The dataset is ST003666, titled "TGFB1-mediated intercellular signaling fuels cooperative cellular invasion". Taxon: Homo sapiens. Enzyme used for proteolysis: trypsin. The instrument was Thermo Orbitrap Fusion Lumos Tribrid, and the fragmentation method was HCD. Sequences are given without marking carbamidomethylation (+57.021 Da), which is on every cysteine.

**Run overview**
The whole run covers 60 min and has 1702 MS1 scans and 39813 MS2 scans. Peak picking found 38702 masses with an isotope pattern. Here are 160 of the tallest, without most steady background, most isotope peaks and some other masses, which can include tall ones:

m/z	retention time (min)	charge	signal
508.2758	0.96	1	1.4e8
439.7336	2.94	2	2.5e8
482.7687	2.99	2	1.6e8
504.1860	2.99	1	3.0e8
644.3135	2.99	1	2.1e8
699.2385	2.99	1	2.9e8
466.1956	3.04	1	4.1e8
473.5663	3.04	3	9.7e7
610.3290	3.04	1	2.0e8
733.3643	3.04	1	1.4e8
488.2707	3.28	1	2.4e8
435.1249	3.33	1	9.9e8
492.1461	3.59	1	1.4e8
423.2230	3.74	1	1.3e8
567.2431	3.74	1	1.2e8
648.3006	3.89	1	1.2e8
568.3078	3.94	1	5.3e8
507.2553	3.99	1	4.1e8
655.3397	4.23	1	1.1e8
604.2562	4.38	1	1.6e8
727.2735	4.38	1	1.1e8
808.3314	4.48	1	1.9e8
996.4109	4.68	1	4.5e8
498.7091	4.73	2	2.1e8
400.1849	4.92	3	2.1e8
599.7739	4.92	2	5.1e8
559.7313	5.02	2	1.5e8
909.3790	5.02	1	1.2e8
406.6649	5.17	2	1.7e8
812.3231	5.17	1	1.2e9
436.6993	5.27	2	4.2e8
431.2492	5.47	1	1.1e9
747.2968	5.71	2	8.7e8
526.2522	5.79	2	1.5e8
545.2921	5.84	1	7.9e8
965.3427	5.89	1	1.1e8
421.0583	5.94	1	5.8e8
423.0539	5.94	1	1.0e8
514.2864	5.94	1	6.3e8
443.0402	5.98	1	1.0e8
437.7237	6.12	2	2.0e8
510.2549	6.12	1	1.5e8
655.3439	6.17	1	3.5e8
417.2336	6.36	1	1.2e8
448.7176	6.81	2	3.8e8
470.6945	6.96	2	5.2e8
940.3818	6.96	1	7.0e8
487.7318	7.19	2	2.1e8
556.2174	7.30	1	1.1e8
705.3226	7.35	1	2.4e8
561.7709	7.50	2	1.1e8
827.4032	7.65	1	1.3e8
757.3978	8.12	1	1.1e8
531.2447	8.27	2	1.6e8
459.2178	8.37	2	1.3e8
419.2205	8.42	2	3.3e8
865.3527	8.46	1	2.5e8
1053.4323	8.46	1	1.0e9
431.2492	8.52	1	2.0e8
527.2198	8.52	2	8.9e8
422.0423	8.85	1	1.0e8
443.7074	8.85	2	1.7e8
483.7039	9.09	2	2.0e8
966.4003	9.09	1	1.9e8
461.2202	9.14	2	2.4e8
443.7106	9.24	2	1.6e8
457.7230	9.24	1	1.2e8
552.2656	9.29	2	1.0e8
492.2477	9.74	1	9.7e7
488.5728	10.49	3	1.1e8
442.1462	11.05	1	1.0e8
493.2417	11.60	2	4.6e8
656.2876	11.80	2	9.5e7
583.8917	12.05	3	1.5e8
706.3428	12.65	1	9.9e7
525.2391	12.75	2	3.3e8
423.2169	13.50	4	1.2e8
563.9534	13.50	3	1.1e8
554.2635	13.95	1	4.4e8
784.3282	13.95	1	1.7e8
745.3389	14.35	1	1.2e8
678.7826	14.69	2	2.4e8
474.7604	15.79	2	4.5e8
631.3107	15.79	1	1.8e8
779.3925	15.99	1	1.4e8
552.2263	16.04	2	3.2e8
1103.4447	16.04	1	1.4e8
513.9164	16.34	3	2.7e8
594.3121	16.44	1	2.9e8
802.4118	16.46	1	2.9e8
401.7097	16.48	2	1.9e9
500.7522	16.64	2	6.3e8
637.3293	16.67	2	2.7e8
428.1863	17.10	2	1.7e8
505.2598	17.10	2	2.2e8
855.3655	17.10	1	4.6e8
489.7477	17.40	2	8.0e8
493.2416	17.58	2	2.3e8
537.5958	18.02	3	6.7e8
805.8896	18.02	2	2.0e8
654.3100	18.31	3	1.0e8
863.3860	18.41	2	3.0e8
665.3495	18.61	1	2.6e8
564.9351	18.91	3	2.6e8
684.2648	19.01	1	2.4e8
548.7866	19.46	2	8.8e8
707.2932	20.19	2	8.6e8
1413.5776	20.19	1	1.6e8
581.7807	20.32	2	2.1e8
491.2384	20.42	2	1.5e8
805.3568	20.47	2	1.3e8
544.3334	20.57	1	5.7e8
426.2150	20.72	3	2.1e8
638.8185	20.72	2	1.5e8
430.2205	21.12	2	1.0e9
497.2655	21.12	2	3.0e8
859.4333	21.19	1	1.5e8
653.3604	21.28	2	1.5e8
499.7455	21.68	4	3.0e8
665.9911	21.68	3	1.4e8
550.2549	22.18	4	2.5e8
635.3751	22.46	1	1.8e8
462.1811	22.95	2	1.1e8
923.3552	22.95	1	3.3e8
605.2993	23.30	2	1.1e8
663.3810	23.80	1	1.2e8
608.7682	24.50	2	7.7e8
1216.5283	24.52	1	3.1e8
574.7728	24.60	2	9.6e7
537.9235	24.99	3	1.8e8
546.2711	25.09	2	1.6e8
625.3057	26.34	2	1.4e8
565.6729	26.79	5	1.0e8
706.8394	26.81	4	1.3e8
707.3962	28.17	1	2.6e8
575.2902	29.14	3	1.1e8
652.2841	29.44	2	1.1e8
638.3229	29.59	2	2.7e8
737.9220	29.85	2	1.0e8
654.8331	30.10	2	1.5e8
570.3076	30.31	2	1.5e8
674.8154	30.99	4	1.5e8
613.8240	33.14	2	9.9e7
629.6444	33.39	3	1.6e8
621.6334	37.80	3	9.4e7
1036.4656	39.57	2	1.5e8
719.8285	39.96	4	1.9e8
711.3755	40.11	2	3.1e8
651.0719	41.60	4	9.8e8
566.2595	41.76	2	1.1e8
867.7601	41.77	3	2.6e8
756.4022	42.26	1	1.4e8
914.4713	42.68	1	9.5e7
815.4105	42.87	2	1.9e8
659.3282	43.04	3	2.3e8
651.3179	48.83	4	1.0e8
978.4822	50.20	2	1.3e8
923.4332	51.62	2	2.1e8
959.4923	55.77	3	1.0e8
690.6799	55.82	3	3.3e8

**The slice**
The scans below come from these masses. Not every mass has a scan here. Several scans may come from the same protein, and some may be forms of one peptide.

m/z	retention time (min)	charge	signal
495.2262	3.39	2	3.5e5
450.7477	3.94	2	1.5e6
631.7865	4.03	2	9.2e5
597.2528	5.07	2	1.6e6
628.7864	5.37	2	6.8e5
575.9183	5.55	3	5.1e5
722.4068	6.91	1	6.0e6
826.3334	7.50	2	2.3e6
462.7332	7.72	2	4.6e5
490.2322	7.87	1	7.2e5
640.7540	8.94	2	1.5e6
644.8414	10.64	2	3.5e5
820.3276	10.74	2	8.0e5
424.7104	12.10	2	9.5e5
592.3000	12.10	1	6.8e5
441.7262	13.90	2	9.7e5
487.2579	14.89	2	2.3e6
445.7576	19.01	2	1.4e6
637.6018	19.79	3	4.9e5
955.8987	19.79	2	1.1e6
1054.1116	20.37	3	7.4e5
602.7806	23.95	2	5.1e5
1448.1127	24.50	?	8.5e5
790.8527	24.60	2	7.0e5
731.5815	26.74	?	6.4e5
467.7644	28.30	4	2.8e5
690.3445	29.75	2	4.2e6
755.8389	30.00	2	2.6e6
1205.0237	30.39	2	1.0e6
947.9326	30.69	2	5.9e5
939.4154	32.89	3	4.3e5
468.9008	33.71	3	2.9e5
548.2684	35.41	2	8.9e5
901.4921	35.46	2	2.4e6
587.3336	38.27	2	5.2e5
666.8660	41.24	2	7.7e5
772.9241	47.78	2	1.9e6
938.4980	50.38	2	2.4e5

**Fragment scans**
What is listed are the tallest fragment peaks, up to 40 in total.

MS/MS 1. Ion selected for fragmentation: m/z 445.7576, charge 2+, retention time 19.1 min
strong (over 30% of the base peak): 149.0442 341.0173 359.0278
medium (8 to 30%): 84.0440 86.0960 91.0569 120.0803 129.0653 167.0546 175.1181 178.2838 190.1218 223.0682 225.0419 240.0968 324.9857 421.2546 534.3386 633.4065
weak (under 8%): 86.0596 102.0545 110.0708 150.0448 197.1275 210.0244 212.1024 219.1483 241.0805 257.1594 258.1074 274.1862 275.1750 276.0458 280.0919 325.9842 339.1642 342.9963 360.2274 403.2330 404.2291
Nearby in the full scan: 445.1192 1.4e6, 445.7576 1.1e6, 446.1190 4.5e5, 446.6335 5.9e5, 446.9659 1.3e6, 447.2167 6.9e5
Peptide matches:
1) EQVIFVR (very strong, 99%)
Matched peaks:
| m/z | ion |
|---|---|
| 175.1181 | y1 |
| 274.1862 | y2 |
| 421.2546 | y3 |
| 534.3386 | y4 |
| 633.4065 | y5 |
| 258.1074 | b2 |
| 257.1594 | y2-17 |
| 404.2291 | y3-17 |
| 240.0968 | b2-18 |
| 241.0805 | b2-17 |
| 339.1642 | b3-18 |
| 102.0545 | a1 |
| 360.2274 | int. VIF |
| 84.0440 | imm(E-18) |
| 86.0960 | imm(L/I) |
| 120.0803 | imm(F) |

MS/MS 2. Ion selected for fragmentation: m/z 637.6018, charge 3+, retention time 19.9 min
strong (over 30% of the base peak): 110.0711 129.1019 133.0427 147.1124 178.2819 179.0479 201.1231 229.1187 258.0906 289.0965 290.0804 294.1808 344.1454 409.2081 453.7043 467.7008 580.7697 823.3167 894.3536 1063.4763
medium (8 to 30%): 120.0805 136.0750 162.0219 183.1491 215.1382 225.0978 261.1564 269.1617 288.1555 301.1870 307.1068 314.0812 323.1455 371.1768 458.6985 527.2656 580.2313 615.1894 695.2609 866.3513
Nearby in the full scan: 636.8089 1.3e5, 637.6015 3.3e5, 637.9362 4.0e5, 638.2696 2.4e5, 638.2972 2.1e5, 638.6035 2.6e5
Peptide matches:
1) HQGPCDQAPSPCLGVQC (strong, 90%)
Matched peaks:
| m/z | ion |
|---|---|
| 179.0479 | y1 |
| 307.1068 | y2 |
| 323.1455 | b3 |
| 580.2313 | b5 |
| 695.2609 | b6 |
| 823.3167 | b7 |
| 894.3536 | b8 |
| 289.0965 | y2-18 |
| 290.0804 | y2-17 |
| 371.1768 | int. PCL |
| 527.2656 | int. PCLGV |
| 110.0711 | imm(H) |
| 133.0427 | imm(C(cam)) |

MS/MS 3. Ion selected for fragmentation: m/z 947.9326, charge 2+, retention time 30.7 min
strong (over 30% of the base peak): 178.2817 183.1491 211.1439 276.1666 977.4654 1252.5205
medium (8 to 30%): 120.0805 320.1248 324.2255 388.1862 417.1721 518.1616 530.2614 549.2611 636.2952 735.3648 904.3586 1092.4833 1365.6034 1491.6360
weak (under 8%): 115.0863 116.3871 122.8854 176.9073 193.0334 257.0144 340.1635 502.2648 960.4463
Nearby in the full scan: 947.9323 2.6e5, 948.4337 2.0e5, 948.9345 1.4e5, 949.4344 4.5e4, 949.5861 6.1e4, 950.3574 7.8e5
Peptide matches:
1) FGDPLICDNQVSTGDTR (very strong, 99%)
Matched peaks:
| m/z | ion |
|---|---|
| 276.1666 | y2 |
| 549.2611 | y5 |
| 636.2952 | y6 |
| 735.3648 | y7 |
| 977.4654 | y9 |
| 1092.4833 | y10 |
| 1252.5205 | y11 |
| 1365.6034 | y12 |
| 320.1248 | b3 |
| 417.1721 | b4 |
| 530.2614 | b5 |
| 960.4463 | y9-17 |
| 502.2648 | a5 |
| 183.1491 | int. PL-28 |
| 211.1439 | int. PL |
| 324.2255 | int. PLI |
| 120.0805 | imm(F) |

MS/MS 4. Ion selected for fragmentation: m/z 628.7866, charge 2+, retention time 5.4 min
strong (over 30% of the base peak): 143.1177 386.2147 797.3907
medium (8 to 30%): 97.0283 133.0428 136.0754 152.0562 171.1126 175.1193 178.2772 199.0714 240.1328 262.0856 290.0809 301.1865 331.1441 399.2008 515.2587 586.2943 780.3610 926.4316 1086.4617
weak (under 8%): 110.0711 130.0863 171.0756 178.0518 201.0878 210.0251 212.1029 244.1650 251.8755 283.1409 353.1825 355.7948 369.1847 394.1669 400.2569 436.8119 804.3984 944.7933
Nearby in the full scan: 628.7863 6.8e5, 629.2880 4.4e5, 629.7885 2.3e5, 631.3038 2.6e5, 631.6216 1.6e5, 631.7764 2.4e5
Peptide matches:
1) AVCEPNAEGPGR (very strong, 99%)
Matched peaks:
| m/z | ion |
|---|---|
| 175.1193 | y1 |
| 386.2147 | y4 |
| 515.2587 | y5 |
| 586.2943 | y6 |
| 797.3907 | y8 |
| 399.2008 | y8(2+) |
| 926.4316 | y9 |
| 1086.4617 | y10 |
| 171.1126 | b2 |
| 331.1441 | b3 |
| 369.1847 | y4-17 |
| 780.3610 | y8-17 |
| 143.1177 | a2 |
| 201.0878 | int. AE |
| 212.1029 | int. PN |
| 262.0856 | int. CE-28 |
| 283.1409 | int. PNA |
| 290.0809 | int. CE |
| 133.0428 | imm(C(cam)) |

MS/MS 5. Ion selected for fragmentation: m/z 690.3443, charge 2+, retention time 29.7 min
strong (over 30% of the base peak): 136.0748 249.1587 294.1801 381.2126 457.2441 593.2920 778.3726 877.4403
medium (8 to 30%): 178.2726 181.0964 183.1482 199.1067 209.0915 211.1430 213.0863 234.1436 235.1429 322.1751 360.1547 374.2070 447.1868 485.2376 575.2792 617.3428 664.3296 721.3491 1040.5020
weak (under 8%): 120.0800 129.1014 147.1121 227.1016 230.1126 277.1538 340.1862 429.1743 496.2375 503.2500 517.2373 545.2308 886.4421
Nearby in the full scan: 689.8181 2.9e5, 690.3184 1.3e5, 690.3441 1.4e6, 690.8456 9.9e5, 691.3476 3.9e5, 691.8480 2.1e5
Peptide matches:
1) EPLYVGGAPDFSK (very strong, 99%)
Matched peaks:
| m/z | ion |
|---|---|
| 147.1121 | y1 |
| 234.1436 | y2 |
| 381.2126 | y3 |
| 496.2375 | y4 |
| 593.2920 | y5 |
| 664.3296 | y6 |
| 721.3491 | y7 |
| 778.3726 | y8 |
| 877.4403 | y9 |
| 1040.5020 | y10 |
| 227.1016 | b2 |
| 340.1862 | b3 |
| 503.2500 | b4 |
| 129.1014 | y1-18 |
| 575.2792 | y5-18 |
| 209.0915 | b2-18 |
| 322.1751 | b3-18 |
| 485.2376 | b4-18 |
| 199.1067 | a2 |
| 183.1482 | int. PL-28 |
| 211.1430 | int. PL |
| 213.0863 | int. PD |
| 249.1587 | int. LY-28 |
| 277.1538 | int. LY |
| 360.1547 | int. PDF |
| 374.2070 | int. PLY |
| 447.1868 | int. PDFS |
| 120.0800 | imm(F) |
| 136.0748 | imm(Y) |

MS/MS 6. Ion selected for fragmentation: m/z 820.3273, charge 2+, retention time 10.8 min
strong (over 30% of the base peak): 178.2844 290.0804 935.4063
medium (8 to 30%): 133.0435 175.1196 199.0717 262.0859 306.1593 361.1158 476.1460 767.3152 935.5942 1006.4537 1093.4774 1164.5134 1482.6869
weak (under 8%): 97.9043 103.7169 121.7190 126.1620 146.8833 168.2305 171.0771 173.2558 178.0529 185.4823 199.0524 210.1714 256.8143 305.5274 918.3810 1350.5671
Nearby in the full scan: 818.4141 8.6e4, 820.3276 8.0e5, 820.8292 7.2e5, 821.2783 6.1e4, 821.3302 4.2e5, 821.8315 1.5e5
Peptide matches:
1) CEADASAPATCAEMR (very strong, 99%)
Matched peaks:
| m/z | ion |
|---|---|
| 175.1196 | y1 |
| 306.1593 | y2 |
| 767.3152 | y6 |
| 935.4063 | y8 |
| 1006.4537 | y9 |
| 1093.4774 | y10 |
| 1164.5134 | y11 |
| 1350.5671 | y13 |
| 290.0804 | b2 |
| 361.1158 | b3 |
| 476.1460 | b4 |
| 918.3810 | y8-17 |
| 133.0435 | a1 |
| 262.0859 | a2 |

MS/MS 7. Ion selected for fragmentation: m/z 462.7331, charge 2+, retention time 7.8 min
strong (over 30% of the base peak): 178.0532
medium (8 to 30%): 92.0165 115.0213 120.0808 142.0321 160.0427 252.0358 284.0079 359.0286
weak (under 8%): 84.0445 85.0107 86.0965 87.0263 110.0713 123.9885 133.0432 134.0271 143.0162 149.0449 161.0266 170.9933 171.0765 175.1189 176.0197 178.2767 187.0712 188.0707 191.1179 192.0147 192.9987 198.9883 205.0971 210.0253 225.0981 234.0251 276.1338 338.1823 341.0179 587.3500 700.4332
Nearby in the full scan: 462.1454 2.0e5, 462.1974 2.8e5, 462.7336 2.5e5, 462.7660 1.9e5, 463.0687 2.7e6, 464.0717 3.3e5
Peptide matches: unassigned

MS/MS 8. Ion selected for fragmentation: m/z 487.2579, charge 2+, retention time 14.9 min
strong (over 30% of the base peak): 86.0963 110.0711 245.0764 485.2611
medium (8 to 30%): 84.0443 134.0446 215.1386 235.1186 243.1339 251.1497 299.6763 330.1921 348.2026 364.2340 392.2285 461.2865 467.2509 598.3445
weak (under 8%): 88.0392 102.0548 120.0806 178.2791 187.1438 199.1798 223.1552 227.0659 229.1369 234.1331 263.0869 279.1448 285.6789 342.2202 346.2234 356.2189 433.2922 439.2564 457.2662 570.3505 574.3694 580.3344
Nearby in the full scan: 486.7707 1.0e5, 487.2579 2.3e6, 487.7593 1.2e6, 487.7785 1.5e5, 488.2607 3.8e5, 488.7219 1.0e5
Peptide matches:
1) HPLHLLED (very strong, 99%)
Matched peaks:
| m/z | ion |
|---|---|
| 134.0446 | y1 |
| 263.0869 | y2 |
| 235.1186 | b2 |
| 348.2026 | b3 |
| 485.2611 | b4 |
| 243.1339 | b4(2+) |
| 598.3445 | b5 |
| 299.6763 | b5(2+) |
| 356.2189 | b6(2+) |
| 245.0764 | y2-18 |
| 330.1921 | b3-18 |
| 467.2509 | b4-18 |
| 580.3344 | b5-18 |
| 457.2662 | a4 |
| 570.3505 | a5 |
| 223.1552 | int. LH-28 |
| 251.1497 | int. LH |
| 364.2340 | int. LHL |
| 461.2865 | int. PLHL |
| 574.3694 | int. PLHLL |
| 84.0443 | imm(E-18) |
| 86.0963 | imm(L/I) |
| 88.0392 | imm(D) |
| 102.0548 | imm(E) |
| 110.0711 | imm(H) |

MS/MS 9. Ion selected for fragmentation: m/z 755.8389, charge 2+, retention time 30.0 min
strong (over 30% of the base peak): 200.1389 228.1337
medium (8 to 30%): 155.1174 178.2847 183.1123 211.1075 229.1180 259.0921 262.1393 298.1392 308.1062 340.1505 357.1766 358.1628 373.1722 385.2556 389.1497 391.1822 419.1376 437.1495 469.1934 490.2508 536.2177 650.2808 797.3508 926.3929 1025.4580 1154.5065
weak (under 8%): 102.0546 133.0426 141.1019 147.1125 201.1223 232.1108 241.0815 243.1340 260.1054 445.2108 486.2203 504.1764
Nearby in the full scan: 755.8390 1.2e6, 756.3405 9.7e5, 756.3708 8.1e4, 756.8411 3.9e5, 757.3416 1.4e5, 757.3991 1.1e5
Peptide matches:
1) NLEEVEFCVEDK (very strong, 99%)
Matched peaks:
| m/z | ion |
|---|---|
| 147.1125 | y1 |
| 262.1393 | y2 |
| 391.1822 | y3 |
| 490.2508 | y4 |
| 650.2808 | y5 |
| 797.3508 | y6 |
| 926.3929 | y7 |
| 1025.4580 | y8 |
| 1154.5065 | y9 |
| 228.1337 | b2 |
| 357.1766 | b3 |
| 486.2203 | b4 |
| 373.1722 | y3-18 |
| 211.1075 | b2-17 |
| 340.1505 | b3-17 |
| 469.1934 | b4-17 |
| 200.1389 | a2 |
| 201.1223 | int. EV-28 |
| 229.1180 | int. EV |
| 232.1108 | int. CV-28 |
| 241.0815 | int. EE-18 |
| 243.1340 | int. LE |
| 259.0921 | int. EE |
| 260.1054 | int. CV |
| 308.1062 | int. FC |
| 358.1628 | int. EEV |
| 389.1497 | int. CVE |
| 419.1376 | int. EFC-18 |
| 437.1495 | int. EFC |
| 504.1764 | int. CVED |
| 536.2177 | int. VEFC |
| 102.0546 | imm(E) |
| 133.0426 | imm(C(cam)) |

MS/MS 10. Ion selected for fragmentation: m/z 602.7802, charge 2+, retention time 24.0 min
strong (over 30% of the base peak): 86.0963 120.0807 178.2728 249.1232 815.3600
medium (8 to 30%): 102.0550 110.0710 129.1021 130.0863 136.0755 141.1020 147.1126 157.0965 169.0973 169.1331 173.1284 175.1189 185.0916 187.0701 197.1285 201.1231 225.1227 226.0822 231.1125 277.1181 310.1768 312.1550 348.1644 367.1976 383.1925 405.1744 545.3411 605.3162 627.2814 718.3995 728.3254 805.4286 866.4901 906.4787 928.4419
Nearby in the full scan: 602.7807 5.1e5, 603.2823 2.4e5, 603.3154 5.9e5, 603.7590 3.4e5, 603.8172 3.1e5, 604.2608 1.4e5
Peptide matches:
1) EFISTMEGYK (very strong, 99%)
Matched peaks:
| m/z | ion |
|---|---|
| 147.1126 | y1 |
| 310.1768 | y2 |
| 367.1976 | y3 |
| 627.2814 | y5 |
| 728.3254 | y6 |
| 815.3600 | y7 |
| 928.4419 | y8 |
| 277.1181 | b2 |
| 129.1021 | y1-18 |
| 130.0863 | y1-17 |
| 102.0550 | a1 |
| 249.1232 | a2 |
| 173.1284 | int. IS-28 |
| 187.0701 | int. EG |
| 201.1231 | int. IS |
| 86.0963 | imm(L/I) |
| 120.0807 | imm(F) |
| 136.0755 | imm(Y) |

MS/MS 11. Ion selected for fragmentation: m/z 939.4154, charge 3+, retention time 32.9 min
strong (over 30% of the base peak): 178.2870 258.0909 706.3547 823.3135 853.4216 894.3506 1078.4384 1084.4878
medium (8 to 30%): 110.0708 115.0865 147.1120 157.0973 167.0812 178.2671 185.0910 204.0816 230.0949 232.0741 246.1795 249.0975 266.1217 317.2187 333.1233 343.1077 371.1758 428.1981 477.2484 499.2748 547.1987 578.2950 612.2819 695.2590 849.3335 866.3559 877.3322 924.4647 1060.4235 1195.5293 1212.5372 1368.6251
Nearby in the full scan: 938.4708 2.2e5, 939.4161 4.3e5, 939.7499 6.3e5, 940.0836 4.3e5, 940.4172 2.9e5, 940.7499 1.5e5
Compared with scan 2, this peptide measures about 905.44 Da heavier. Shared peaks include that scan's b6, b7 and b8. Moved by the same mass: scan 2's y1 to 1084.4878 (y10 here), y2 to 1212.5372 (y11 here).
Peptide matches:
1) HQGPCDQAPSPCLGVQCAFGATCAVK (very strong, 99%)
Matched peaks:
| m/z | ion |
|---|---|
| 147.1120 | y1 |
| 246.1795 | y2 |
| 317.2187 | y3 |
| 477.2484 | y4 |
| 578.2950 | y5 |
| 706.3547 | y7 |
| 853.4216 | y8 |
| 924.4647 | y9 |
| 1084.4878 | y10 |
| 1212.5372 | y11 |
| 1368.6251 | y13 |
| 266.1217 | b2 |
| 695.2590 | b6 |
| 823.3135 | b7 |
| 894.3506 | b8 |
| 1078.4384 | b10 |
| 1195.5293 | y11-17 |
| 249.0975 | b2-17 |
| 877.3322 | b8-17 |
| 1060.4235 | b10-18 |
| 866.3559 | a8 |
| 157.0973 | int. GV |
| 167.0812 | int. PS-18 |
| 185.0910 | int. PS |
| 204.0816 | int. CA-28 |
| 230.0949 | int. PC-28 |
| 232.0741 | int. CA |
| 258.0909 | int. PC |
| 333.1233 | int. ATC |
| 371.1758 | int. PCL |
| 428.1981 | int. PCLG |
| 612.2819 | int. PSPCLG |
| 110.0708 | imm(H) |

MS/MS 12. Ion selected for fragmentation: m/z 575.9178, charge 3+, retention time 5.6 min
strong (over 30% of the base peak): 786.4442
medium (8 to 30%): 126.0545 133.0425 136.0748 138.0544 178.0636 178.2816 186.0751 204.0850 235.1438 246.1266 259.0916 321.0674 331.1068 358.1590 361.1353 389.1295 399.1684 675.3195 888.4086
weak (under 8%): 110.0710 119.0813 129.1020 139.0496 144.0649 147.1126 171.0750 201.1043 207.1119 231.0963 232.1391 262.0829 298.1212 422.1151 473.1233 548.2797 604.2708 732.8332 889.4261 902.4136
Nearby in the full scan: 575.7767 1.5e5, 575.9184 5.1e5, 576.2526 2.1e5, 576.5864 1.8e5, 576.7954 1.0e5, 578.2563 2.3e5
Peptide matches:
1) TCDGAYRPVCAQDGR (moderate, 75%)
Matched peaks:
| m/z | ion |
|---|---|
| 232.1391 | y2 |
| 902.4136 | y8 |
| 675.3195 | y12(2+) |
| 732.8332 | y13(2+) |
| 262.0829 | b2 |
| 133.0425 | imm(C(cam)) |
| 136.0748 | imm(Y) |

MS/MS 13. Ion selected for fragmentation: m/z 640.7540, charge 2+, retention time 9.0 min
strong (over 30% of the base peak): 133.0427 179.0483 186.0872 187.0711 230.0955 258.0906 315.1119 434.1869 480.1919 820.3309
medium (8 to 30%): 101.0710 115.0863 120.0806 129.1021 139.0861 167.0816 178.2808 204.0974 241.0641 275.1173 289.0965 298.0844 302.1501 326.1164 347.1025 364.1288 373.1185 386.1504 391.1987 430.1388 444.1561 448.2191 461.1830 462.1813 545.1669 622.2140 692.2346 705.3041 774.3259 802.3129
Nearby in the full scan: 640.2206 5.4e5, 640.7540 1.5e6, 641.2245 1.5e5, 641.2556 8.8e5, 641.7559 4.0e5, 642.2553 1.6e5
Peptide matches:
1) KFDGPCDPCQG (very strong, 99%)
Matched peaks:
| m/z | ion |
|---|---|
| 204.0974 | y2 |
| 364.1288 | y3 |
| 461.1830 | y4 |
| 391.1987 | b3 |
| 448.2191 | b4 |
| 705.3041 | b6 |
| 820.3309 | b7 |
| 186.0872 | y2-18 |
| 187.0711 | y2-17 |
| 347.1025 | y3-17 |
| 444.1561 | y4-17 |
| 802.3129 | b7-18 |
| 315.1119 | int. GPC |
| 373.1185 | int. PCD |
| 386.1504 | int. PCQ |
| 430.1388 | int. DGPC |
| 101.0710 | imm(Q) |
| 120.0806 | imm(F) |
| 133.0427 | imm(C(cam)) |

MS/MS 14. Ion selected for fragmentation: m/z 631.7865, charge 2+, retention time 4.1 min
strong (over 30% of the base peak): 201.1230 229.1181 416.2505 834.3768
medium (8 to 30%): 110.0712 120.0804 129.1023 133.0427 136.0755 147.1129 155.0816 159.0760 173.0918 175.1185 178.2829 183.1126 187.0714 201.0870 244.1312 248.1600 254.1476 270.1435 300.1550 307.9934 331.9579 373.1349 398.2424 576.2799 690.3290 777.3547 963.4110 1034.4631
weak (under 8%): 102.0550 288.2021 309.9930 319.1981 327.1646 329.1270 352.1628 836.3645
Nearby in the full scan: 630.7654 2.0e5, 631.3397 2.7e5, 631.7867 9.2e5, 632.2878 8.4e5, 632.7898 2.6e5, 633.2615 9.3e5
Peptide matches:
1) LDAEGSNCPATK (very strong, 99%)
Matched peaks:
| m/z | ion |
|---|---|
| 147.1129 | y1 |
| 248.1600 | y2 |
| 319.1981 | y3 |
| 416.2505 | y4 |
| 576.2799 | y5 |
| 690.3290 | y6 |
| 777.3547 | y7 |
| 834.3768 | y8 |
| 963.4110 | y9 |
| 1034.4631 | y10 |
| 229.1181 | b2 |
| 300.1550 | b3 |
| 129.1023 | y1-18 |
| 398.2424 | y4-18 |
| 201.1230 | a2 |
| 155.0816 | int. AT-18 |
| 159.0760 | int. DA-28 |
| 173.0918 | int. AT |
| 187.0714 | int. DA |
| 201.0870 | int. AE |
| 270.1435 | int. PAT |
| 329.1270 | int. CPA |
| 373.1349 | int. DAEG |
| 102.0550 | imm(E) |
| 133.0427 | imm(C(cam)) |

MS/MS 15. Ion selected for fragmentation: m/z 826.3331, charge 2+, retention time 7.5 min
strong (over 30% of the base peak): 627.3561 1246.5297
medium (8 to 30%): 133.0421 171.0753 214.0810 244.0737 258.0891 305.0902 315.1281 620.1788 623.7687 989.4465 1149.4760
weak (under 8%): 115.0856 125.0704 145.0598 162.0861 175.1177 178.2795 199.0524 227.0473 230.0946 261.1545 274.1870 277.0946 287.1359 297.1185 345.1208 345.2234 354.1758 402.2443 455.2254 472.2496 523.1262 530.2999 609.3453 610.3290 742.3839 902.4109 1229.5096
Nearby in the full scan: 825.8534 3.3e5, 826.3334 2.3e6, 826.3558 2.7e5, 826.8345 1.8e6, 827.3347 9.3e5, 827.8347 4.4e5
Peptide matches:
1) SGCTPCSCDPQGAVR (very strong, 99%)
Matched peaks:
| m/z | ion |
|---|---|
| 175.1177 | y1 |
| 274.1870 | y2 |
| 345.2234 | y3 |
| 402.2443 | y4 |
| 530.2999 | y5 |
| 627.3561 | y6 |
| 742.3839 | y7 |
| 902.4109 | y8 |
| 989.4465 | y9 |
| 1149.4760 | y10 |
| 1246.5297 | y11 |
| 623.7687 | y11(2+) |
| 145.0598 | b2 |
| 305.0902 | b3 |
| 610.3290 | y6-17 |
| 1229.5096 | y11-17 |
| 277.0946 | a3 |
| 230.0946 | int. PC-28 |
| 258.0891 | int. PC |
| 345.1208 | int. PCS |
| 354.1758 | int. PQGA |
| 523.1262 | int. CSCD |
| 620.1788 | int. PCSCD |
| 133.0421 | imm(C(cam)) |

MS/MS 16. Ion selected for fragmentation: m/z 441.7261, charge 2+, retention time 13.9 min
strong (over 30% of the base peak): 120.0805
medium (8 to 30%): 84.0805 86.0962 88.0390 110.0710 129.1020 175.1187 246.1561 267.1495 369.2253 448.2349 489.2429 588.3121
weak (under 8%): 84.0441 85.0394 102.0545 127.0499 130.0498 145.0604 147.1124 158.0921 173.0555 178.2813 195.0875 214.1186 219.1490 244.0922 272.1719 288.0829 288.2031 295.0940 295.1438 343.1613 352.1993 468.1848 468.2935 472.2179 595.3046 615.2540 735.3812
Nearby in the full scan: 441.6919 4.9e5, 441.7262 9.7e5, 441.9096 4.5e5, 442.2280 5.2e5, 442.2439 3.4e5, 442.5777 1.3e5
Peptide matches:
1) FFVNEAR (very strong, 98%)
Matched peaks:
| m/z | ion |
|---|---|
| 175.1187 | y1 |
| 246.1561 | y2 |
| 489.2429 | y4 |
| 588.3121 | y5 |
| 735.3812 | y6 |
| 295.1438 | b2 |
| 158.0921 | y1-17 |
| 472.2179 | y4-17 |
| 267.1495 | a2 |
| 214.1186 | int. VN |
| 244.0922 | int. NE |
| 343.1613 | int. VNE |
| 84.0441 | imm(E-18) |
| 102.0545 | imm(E) |
| 120.0805 | imm(F) |

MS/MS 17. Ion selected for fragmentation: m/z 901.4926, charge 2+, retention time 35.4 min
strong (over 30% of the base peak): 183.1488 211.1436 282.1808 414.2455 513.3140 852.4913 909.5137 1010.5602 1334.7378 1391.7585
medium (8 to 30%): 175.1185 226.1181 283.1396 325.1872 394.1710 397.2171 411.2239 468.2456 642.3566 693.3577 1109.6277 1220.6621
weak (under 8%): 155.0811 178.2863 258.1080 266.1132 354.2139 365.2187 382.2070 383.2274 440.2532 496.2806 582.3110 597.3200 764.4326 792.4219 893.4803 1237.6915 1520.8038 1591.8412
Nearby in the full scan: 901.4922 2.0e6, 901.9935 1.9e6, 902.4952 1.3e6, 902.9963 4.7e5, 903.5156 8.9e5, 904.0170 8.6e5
Peptide matches:
1) PLAEGPQVTGPIEVPAAR (very strong, 99%)
Matched peaks:
| m/z | ion |
|---|---|
| 175.1185 | y1 |
| 414.2455 | y4 |
| 513.3140 | y5 |
| 642.3566 | y6 |
| 852.4913 | y8 |
| 909.5137 | y9 |
| 1010.5602 | y10 |
| 1109.6277 | y11 |
| 1237.6915 | y12 |
| 1334.7378 | y13 |
| 1391.7585 | y14 |
| 1520.8038 | y15 |
| 1591.8412 | y16 |
| 211.1436 | b2 |
| 282.1808 | b3 |
| 411.2239 | b4 |
| 468.2456 | b5 |
| 693.3577 | b7 |
| 792.4219 | b8 |
| 397.2171 | y4-17 |
| 1220.6621 | y12-17 |
| 183.1488 | a2 |
| 383.2274 | a4 |
| 440.2532 | a5 |
| 764.4326 | a8 |
| 155.0811 | int. GP |
| 226.1181 | int. PQ |
| 258.1080 | int. AEG |
| 283.1396 | int. GPQ |
| 325.1872 | int. PQV |
| 382.2070 | int. GPQV |

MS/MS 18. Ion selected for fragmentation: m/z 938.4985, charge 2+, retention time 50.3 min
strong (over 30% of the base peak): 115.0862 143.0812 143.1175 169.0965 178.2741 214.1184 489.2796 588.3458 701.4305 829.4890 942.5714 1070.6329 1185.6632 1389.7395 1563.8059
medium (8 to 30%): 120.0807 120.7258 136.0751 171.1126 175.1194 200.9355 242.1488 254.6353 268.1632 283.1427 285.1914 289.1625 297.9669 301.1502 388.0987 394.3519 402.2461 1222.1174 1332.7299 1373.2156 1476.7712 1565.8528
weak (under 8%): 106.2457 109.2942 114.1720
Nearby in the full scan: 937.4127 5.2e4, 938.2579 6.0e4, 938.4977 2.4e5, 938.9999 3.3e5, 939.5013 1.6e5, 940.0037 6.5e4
Peptide matches:
1) AAAVSSGFDGAIQLVSLGGR (very strong, 99%)
Matched peaks:
| m/z | ion |
|---|---|
| 175.1194 | y1 |
| 289.1625 | y3 |
| 402.2461 | y4 |
| 489.2796 | y5 |
| 588.3458 | y6 |
| 701.4305 | y7 |
| 829.4890 | y8 |
| 942.5714 | y9 |
| 1070.6329 | y11 |
| 1185.6632 | y12 |
| 1332.7299 | y13 |
| 1389.7395 | y14 |
| 1476.7712 | y15 |
| 1563.8059 | y16 |
| 143.0812 | b2 |
| 214.1184 | b3 |
| 115.0862 | a2 |
| 143.1175 | int. AV-28 |
| 171.1126 | int. AV |
| 242.1488 | int. IQ |
| 120.0807 | imm(F) |

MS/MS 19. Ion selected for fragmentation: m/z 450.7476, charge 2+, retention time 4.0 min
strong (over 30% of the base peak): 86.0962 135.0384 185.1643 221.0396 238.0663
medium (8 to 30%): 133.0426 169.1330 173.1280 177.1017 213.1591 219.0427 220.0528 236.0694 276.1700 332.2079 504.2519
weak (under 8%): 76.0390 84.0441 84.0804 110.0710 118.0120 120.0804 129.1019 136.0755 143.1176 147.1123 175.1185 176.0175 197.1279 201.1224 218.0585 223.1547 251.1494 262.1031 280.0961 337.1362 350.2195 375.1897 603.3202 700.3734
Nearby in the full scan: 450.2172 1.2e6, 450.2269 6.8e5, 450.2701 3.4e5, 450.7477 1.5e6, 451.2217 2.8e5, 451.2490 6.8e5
Peptide matches:
1) TVPVNTNR (moderate, 75%)
Matched peaks:
| m/z | ion |
|---|---|
| 175.1185 | y1 |
| 504.2519 | y4 |
| 603.3202 | y5 |
| 700.3734 | y6 |
| 201.1224 | b2 |
| 173.1280 | a2 |

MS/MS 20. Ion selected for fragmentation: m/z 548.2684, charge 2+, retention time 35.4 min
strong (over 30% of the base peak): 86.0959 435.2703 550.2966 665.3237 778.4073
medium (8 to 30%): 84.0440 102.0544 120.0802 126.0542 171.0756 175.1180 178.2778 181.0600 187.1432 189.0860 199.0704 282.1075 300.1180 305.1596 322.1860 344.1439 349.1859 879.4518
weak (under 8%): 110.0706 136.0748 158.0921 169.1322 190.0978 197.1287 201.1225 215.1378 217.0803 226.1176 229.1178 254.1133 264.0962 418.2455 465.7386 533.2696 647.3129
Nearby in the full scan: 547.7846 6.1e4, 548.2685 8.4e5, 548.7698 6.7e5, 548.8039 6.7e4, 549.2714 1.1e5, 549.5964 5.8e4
Peptide matches:
1) ESTLDDLFR (very strong, 99%)
Matched peaks:
| m/z | ion |
|---|---|
| 175.1180 | y1 |
| 322.1860 | y2 |
| 435.2703 | y3 |
| 550.2966 | y4 |
| 665.3237 | y5 |
| 778.4073 | y6 |
| 879.4518 | y7 |
| 217.0803 | b2 |
| 158.0921 | y1-17 |
| 305.1596 | y2-17 |
| 418.2455 | y3-17 |
| 533.2696 | y4-17 |
| 647.3129 | y5-18 |
| 199.0704 | b2-18 |
| 300.1180 | b3-18 |
| 102.0544 | a1 |
| 189.0860 | a2 |
| 187.1432 | int. TL-28 |
| 197.1287 | int. TL-18 |
| 201.1225 | int. LD-28 |
| 215.1378 | int. TL |
| 229.1178 | int. LD |
| 344.1439 | int. LDD |
| 84.0440 | imm(E-18) |
| 86.0959 | imm(L/I) |
| 120.0802 | imm(F) |

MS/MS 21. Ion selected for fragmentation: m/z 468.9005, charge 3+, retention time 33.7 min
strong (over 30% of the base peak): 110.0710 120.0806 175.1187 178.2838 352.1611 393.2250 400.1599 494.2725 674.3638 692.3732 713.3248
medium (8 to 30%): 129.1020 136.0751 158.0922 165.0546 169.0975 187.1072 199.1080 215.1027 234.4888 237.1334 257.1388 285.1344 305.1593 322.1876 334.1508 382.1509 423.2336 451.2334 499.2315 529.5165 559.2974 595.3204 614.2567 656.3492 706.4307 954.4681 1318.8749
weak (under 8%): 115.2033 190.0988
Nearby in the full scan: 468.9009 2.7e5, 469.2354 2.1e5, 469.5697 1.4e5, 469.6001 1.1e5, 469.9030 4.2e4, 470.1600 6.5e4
Peptide matches:
1) VDVHFDPTTAFR (strong, 95%)
Matched peaks:
| m/z | ion |
|---|---|
| 175.1187 | y1 |
| 322.1876 | y2 |
| 393.2250 | y3 |
| 494.2725 | y4 |
| 595.3204 | y5 |
| 692.3732 | y6 |
| 954.4681 | y8 |
| 215.1027 | b2 |
| 451.2334 | b4 |
| 713.3248 | b6 |
| 158.0922 | y1-17 |
| 305.1593 | y2-17 |
| 674.3638 | y6-18 |
| 187.1072 | a2 |
| 423.2336 | a4 |
| 199.1080 | int. PT |
| 237.1334 | int. VH |
| 257.1388 | int. HF-28 |
| 285.1344 | int. HF |
| 352.1611 | int. DVH |
| 400.1599 | int. HFD |
| 499.2315 | int. DVHF |
| 110.0710 | imm(H) |
| 120.0806 | imm(F) |

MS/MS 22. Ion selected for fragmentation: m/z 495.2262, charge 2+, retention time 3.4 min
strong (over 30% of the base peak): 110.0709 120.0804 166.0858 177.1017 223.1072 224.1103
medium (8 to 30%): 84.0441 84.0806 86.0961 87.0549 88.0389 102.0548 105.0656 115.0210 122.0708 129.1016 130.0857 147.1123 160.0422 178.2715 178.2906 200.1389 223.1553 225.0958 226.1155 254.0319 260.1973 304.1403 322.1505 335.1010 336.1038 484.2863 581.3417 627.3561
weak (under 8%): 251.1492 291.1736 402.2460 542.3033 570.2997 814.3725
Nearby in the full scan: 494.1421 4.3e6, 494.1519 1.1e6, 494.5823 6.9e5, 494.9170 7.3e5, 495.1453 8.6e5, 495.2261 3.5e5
Peptide matches:
1) SCDPQGAVR (weak, 55%)
Matched peaks:
| m/z | ion |
|---|---|
| 402.2460 | y4 |
| 627.3561 | y6 |
| 335.1010 | a3 |
| 84.0441 | imm(Q-17) |
| 88.0389 | imm(D) |

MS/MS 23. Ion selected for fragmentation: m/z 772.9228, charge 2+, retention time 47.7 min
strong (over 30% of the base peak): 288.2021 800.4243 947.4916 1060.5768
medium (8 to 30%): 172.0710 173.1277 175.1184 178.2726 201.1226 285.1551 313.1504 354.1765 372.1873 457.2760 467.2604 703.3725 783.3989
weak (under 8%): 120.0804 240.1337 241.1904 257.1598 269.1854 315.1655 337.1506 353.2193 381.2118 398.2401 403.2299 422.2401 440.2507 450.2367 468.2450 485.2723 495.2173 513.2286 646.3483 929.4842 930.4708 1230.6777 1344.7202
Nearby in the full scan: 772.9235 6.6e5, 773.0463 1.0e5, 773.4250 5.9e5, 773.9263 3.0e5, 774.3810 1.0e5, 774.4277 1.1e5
Peptide matches:
1) SINGILFPGGSVDLR (very strong, 99%)
Matched peaks:
| m/z | ion |
|---|---|
| 175.1184 | y1 |
| 288.2021 | y2 |
| 403.2299 | y3 |
| 646.3483 | y6 |
| 703.3725 | y7 |
| 800.4243 | y8 |
| 947.4916 | y9 |
| 1060.5768 | y10 |
| 1230.6777 | y12 |
| 1344.7202 | y13 |
| 201.1226 | b2 |
| 315.1655 | b3 |
| 372.1873 | b4 |
| 485.2723 | b5 |
| 783.3989 | y8-17 |
| 929.4842 | y9-18 |
| 930.4708 | y9-17 |
| 354.1765 | b4-18 |
| 467.2604 | b5-18 |
| 468.2450 | b5-17 |
| 173.1277 | a2 |
| 457.2760 | a5 |
| 172.0710 | int. NG |
| 285.1551 | int. ING |
| 398.2401 | int. INGI |
| 513.2286 | int. PGGSVD |
| 120.0804 | imm(F) |

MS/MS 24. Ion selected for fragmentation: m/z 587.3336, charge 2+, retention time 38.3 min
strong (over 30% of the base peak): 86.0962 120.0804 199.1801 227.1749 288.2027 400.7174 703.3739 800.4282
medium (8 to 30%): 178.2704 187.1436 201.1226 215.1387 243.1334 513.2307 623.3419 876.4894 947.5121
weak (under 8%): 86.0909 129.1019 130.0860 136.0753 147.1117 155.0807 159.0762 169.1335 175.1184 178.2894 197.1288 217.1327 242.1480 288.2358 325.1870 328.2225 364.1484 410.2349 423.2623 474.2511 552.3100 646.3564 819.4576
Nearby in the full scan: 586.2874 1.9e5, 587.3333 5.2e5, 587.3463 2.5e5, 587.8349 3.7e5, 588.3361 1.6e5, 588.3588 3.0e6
Compared with scan 23, this peptide measures about 371.18 Da lighter. Recurring here: that scan's y1, y2, y6, y7 and y8.
Peptide matches:
1) ILFPGGSVDLR (very strong, 99%)
Matched peaks:
| m/z | ion |
|---|---|
| 175.1184 | y1 |
| 288.2027 | y2 |
| 646.3564 | y6 |
| 703.3739 | y7 |
| 800.4282 | y8 |
| 400.7174 | y8(2+) |
| 474.2511 | y9(2+) |
| 227.1749 | b2 |
| 199.1801 | a2 |
| 155.0807 | int. PG |
| 513.2307 | int. PGGSVD |
| 86.0962 | imm(L/I) |
| 120.0804 | imm(F) |

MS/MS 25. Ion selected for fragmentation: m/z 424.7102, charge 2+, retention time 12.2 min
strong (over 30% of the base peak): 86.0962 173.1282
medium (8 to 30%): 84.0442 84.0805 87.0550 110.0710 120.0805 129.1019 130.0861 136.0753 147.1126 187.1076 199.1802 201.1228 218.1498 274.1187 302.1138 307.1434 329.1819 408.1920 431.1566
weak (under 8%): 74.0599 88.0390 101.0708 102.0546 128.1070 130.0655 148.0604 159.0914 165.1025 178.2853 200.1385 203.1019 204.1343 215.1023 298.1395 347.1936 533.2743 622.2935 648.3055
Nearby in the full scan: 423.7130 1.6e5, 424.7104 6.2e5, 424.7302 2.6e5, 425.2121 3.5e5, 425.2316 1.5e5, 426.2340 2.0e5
Peptide matches:
1) SLDWEAK (very strong, 99%)
Matched peaks:
| m/z | ion |
|---|---|
| 147.1126 | y1 |
| 218.1498 | y2 |
| 347.1936 | y3 |
| 533.2743 | y4 |
| 648.3055 | y5 |
| 201.1228 | b2 |
| 129.1019 | y1-18 |
| 130.0861 | y1-17 |
| 200.1385 | y2-18 |
| 329.1819 | y3-18 |
| 298.1395 | b3-18 |
| 173.1282 | a2 |
| 274.1187 | int. DW-28 |
| 302.1138 | int. DW |
| 431.1566 | int. DWE |
| 84.0442 | imm(E-18) |
| 84.0805 | imm(K-17) |
| 86.0962 | imm(L/I) |
| 88.0390 | imm(D) |
| 102.0546 | imm(E) |
| 159.0914 | imm(W) |

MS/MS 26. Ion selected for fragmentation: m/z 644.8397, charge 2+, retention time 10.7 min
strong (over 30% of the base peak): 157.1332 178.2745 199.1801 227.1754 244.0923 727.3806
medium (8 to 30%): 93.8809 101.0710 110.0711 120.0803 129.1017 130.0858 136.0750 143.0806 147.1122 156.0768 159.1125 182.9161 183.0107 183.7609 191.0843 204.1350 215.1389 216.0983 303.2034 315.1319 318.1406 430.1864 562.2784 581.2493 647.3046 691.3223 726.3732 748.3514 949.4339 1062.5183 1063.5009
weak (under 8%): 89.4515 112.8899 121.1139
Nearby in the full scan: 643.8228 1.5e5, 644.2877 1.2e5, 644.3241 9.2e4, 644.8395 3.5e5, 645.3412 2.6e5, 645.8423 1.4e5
Peptide matches:
1) ILLSNTENQEK (very strong, 99%)
Matched peaks:
| m/z | ion |
|---|---|
| 147.1122 | y1 |
| 647.3046 | y5 |
| 748.3514 | y6 |
| 949.4339 | y8 |
| 1062.5183 | y9 |
| 227.1754 | b2 |
| 129.1017 | y1-18 |
| 130.0858 | y1-17 |
| 199.1801 | a2 |
| 101.0710 | imm(Q) |

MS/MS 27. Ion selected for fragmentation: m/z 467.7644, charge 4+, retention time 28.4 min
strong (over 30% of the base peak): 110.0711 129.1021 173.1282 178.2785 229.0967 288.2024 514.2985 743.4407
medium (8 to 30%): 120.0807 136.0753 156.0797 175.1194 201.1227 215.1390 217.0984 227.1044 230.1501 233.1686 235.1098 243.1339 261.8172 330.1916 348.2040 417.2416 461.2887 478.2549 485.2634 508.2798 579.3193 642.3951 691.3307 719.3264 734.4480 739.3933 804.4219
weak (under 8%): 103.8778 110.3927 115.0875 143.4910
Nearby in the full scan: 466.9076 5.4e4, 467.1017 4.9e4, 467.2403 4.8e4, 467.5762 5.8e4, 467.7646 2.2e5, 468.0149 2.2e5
Against scan 8, this peptide measures about 894.53 Da heavier. Shared peaks include that scan's b3, b4 and b4(2+).
Peptide matches:
1) HPLHLLEDAVTKPELR (very strong, 99%)
Matched peaks:
| m/z | ion |
|---|---|
| 175.1194 | y1 |
| 288.2024 | y2 |
| 417.2416 | y3 |
| 514.2985 | y4 |
| 642.3951 | y5 |
| 743.4407 | y6 |
| 579.3193 | y10(2+) |
| 348.2040 | b3 |
| 485.2634 | b4 |
| 243.1339 | b4(2+) |
| 478.2549 | b8(2+) |
| 330.1916 | b3-18 |
| 173.1282 | int. VT-28 |
| 201.1227 | int. VT |
| 227.1044 | int. PE |
| 230.1501 | int. TK |
| 461.2887 | int. PLHL |
| 110.0711 | imm(H) |

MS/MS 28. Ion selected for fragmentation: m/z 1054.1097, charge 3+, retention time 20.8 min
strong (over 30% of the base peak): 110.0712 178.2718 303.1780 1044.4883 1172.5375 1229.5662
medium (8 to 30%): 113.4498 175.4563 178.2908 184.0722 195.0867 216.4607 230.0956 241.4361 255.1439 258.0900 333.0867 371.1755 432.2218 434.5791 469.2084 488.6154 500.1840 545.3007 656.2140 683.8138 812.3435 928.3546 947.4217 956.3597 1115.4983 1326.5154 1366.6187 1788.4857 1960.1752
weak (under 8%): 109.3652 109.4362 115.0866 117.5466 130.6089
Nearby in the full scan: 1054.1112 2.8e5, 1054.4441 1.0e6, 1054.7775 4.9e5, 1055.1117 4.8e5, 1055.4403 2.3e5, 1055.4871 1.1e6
Peptide matches:
1) GSGVGECGDHPCLPNPCHGGAPCQNLEAGR (strong, 90%)
Matched peaks:
| m/z | ion |
|---|---|
| 303.1780 | y3 |
| 432.2218 | y4 |
| 545.3007 | y5 |
| 947.4217 | y8 |
| 1044.4883 | y9 |
| 1172.5375 | y11 |
| 1229.5662 | y12 |
| 1366.6187 | y13 |
| 683.8138 | y13(2+) |
| 812.3435 | y15(2+) |
| 956.3597 | b10 |
| 1326.5154 | b13 |
| 184.0722 | b3-18 |
| 469.2084 | b6-18 |
| 928.3546 | a10 |
| 195.0867 | int. HG |
| 230.0956 | int. PC-28 |
| 258.0900 | int. PC |
| 333.0867 | int. CGD |
| 371.1755 | int. PCL |
| 110.0712 | imm(H) |

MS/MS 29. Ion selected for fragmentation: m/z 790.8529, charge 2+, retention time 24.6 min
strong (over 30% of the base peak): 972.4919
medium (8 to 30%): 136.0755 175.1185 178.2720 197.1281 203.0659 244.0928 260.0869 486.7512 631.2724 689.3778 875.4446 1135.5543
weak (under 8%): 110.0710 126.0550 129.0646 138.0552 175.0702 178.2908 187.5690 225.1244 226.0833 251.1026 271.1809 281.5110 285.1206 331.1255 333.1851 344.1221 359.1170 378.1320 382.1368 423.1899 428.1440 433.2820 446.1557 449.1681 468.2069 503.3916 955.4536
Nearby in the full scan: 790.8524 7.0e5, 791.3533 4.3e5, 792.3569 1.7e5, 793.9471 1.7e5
Peptide matches:
1) SDGADYPGECQLLR (very strong, 99%)
Matched peaks:
| m/z | ion |
|---|---|
| 175.1185 | y1 |
| 689.3778 | y5 |
| 875.4446 | y7 |
| 972.4919 | y8 |
| 486.7512 | y8(2+) |
| 1135.5543 | y9 |
| 203.0659 | b2 |
| 260.0869 | b3 |
| 331.1255 | b4 |
| 446.1557 | b5 |
| 271.1809 | y2-17 |
| 955.4536 | y8-17 |
| 428.1440 | b5-18 |
| 175.0702 | a2 |
| 129.0646 | int. GA |
| 244.0928 | int. DGA |
| 359.1170 | int. DGAD |
| 136.0755 | imm(Y) |

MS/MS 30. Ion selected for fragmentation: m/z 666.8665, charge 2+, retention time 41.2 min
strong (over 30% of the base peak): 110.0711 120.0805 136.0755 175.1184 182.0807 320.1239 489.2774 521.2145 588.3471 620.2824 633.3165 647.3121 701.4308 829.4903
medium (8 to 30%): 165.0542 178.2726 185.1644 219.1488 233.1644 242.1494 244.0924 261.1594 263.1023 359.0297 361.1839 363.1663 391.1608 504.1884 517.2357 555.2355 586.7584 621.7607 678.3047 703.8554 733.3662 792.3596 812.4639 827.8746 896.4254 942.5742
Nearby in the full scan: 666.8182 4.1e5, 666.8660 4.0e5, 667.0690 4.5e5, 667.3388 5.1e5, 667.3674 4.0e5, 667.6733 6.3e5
Compared with scan 18, this peptide measures about 543.26 Da lighter. The peaks in common include scan 18's y1, y5, y6, y7, y8 and y9.
Peptide matches:
1) FDGAIQLVSLGGR (very strong, 99%)
Matched peaks:
| m/z | ion |
|---|---|
| 175.1184 | y1 |
| 489.2774 | y5 |
| 588.3471 | y6 |
| 701.4308 | y7 |
| 829.4903 | y8 |
| 942.5742 | y9 |
| 263.1023 | b2 |
| 320.1239 | b3 |
| 391.1608 | b4 |
| 812.4639 | y8-17 |
| 363.1663 | a4 |
| 242.1494 | int. GAI |
| 244.0924 | int. DGA |
| 120.0805 | imm(F) |

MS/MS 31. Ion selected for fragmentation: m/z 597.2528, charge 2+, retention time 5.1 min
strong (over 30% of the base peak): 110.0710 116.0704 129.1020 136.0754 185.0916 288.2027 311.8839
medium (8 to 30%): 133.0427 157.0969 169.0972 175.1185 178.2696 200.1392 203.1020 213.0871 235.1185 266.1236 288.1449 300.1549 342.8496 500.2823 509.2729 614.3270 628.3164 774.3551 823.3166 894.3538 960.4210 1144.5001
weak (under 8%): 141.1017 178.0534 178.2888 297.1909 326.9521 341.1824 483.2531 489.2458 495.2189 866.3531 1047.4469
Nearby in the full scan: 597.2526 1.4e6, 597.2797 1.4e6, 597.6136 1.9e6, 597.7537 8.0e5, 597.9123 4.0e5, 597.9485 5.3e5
Against scan 11, this peptide measures about 1622.73 Da lighter. Shared peaks include that scan's b2, b7 and b8.
Peptide matches:
1) HQGPCDQAPSP (very strong, 99%)
Matched peaks:
| m/z | ion |
|---|---|
| 116.0704 | y1 |
| 203.1020 | y2 |
| 300.1549 | y3 |
| 266.1236 | b2 |
| 823.3166 | b7 |
| 894.3538 | b8 |
| 185.0916 | y2-18 |
| 866.3531 | a8 |
| 110.0710 | imm(H) |
| 133.0427 | imm(C(cam)) |

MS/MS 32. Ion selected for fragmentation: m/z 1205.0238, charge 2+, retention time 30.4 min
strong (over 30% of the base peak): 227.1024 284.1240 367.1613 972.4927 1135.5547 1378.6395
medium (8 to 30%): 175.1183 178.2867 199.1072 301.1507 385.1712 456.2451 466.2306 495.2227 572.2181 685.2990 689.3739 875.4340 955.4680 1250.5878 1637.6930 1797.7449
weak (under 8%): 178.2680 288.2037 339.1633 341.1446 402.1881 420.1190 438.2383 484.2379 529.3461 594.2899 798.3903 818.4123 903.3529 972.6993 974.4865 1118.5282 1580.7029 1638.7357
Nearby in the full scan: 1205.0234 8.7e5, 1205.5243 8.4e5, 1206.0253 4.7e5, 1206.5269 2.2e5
Against scan 29, the neutral mass is about 828.34 Da heavier. Shared peaks include scan 29's y1, y5, y7, y8 and y9.
Peptide matches:
1) GAPEGTVCGSDGADYPGECQLLR (very strong, 99%)
Matched peaks:
| m/z | ion |
|---|---|
| 175.1183 | y1 |
| 288.2037 | y2 |
| 529.3461 | y4 |
| 689.3739 | y5 |
| 818.4123 | y6 |
| 875.4340 | y7 |
| 972.4927 | y8 |
| 1135.5547 | y9 |
| 1250.5878 | y10 |
| 1378.6395 | y12 |
| 1580.7029 | y14 |
| 1637.6930 | y15 |
| 1797.7449 | y16 |
| 955.4680 | y8-17 |
| 1118.5282 | y9-17 |
| 495.2227 | b6-18 |
| 594.2899 | b7-18 |
| 199.1072 | int. PE-28 |
| 227.1024 | int. PE |
| 284.1240 | int. PEG |
| 385.1712 | int. PEGT |
| 420.1190 | int. CGSD |
| 484.2379 | int. PEGTV |
| 685.2990 | int. PGECQL |

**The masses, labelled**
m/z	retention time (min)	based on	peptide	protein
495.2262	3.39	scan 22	SCDPQGAVR (uncertain)	AGRN, if the peptide is right
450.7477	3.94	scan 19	TVPVNTNR (uncertain)	AGRN, if the peptide is right
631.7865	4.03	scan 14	LDAEGSNCPATK	AGRN
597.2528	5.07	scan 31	HQGPCDQAPSP	AGRN
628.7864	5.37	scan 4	AVCEPNAEGPGR	AGRN
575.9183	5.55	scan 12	TCDGAYRPVCAQDGR (uncertain)	AGRN, if the peptide is right
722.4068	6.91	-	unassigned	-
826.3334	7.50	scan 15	SGCTPCSCDPQGAVR	AGRN
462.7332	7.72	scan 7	unassigned	-
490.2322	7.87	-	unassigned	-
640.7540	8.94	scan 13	KFDGPCDPCQG	AGRN
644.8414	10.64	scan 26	ILLSNTENQEK	DSC2
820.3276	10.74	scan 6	CEADASAPATCAEMR	AGRN
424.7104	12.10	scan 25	SLDWEAK	NECTIN2
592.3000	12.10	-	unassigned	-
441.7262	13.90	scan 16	FFVNEAR	GGH
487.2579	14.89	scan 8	HPLHLLED	AGRN
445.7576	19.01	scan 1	EQVIFVR	NECTIN2
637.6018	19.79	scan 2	HQGPCDQAPSPCLGVQC	AGRN
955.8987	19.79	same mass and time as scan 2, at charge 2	HQGPCDQAPSPCLGVQC	AGRN
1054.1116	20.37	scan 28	GSGVGECGDHPCLPNPCHGGAPCQNLEAGR	AGRN
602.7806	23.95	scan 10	EFISTMEGYK	GGH
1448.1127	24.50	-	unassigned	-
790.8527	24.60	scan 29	SDGADYPGECQLLR	AGRN
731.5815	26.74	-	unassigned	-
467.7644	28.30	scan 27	HPLHLLEDAVTKPELR	AGRN
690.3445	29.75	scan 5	EPLYVGGAPDFSK	AGRN
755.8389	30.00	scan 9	NLEEVEFCVEDK	AGRN
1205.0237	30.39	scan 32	GAPEGTVCGSDGADYPGECQLLR	AGRN
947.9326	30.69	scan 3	FGDPLICDNQVSTGDTR	AGRN
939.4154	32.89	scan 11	HQGPCDQAPSPCLGVQCAFGATCAVK	AGRN
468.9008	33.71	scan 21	VDVHFDPTTAFR	AGRN
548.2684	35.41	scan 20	ESTLDDLFR	AGRN
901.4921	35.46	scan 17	PLAEGPQVTGPIEVPAAR	CRIP2
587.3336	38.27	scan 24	ILFPGGSVDLR	GGH
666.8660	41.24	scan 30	FDGAIQLVSLGGR	AGRN
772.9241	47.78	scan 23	SINGILFPGGSVDLR	GGH
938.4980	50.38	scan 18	AAAVSSGFDGAIQLVSLGGR	AGRN

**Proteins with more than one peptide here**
- Scans 1 and 25: 2 peptides of Nectin-2 (NECTIN2, Q92692). These scans cover residues 199-205 and 341-347 of its 538 residues.
- Scans 2, 3, 4, 5, 6, 8, 9, 11, 13, 14, 15, 18, 20, 21, 27, 28, 29, 30, 31 and 32: 20 peptides of Agrin (AGRN, O00468). These scans cover residues 97-113, 145-156, 181-192, 278-300, 312-322, 457-482, 842-856, 891-905, 1121-1132, 1170-1178, 1204-1215, 1542-1571, 1765-1777, 1781-1800 and 2048-2063 of its 2068 residues. Scans 12, 19 and 22 may belong here too.
- Scans 10, 16, 23 and 24: 4 peptides of Gamma-glutamyl hydrolase (GGH, Q92820). These scans cover residues 89-103, 226-235 and 274-280 of its 318 residues.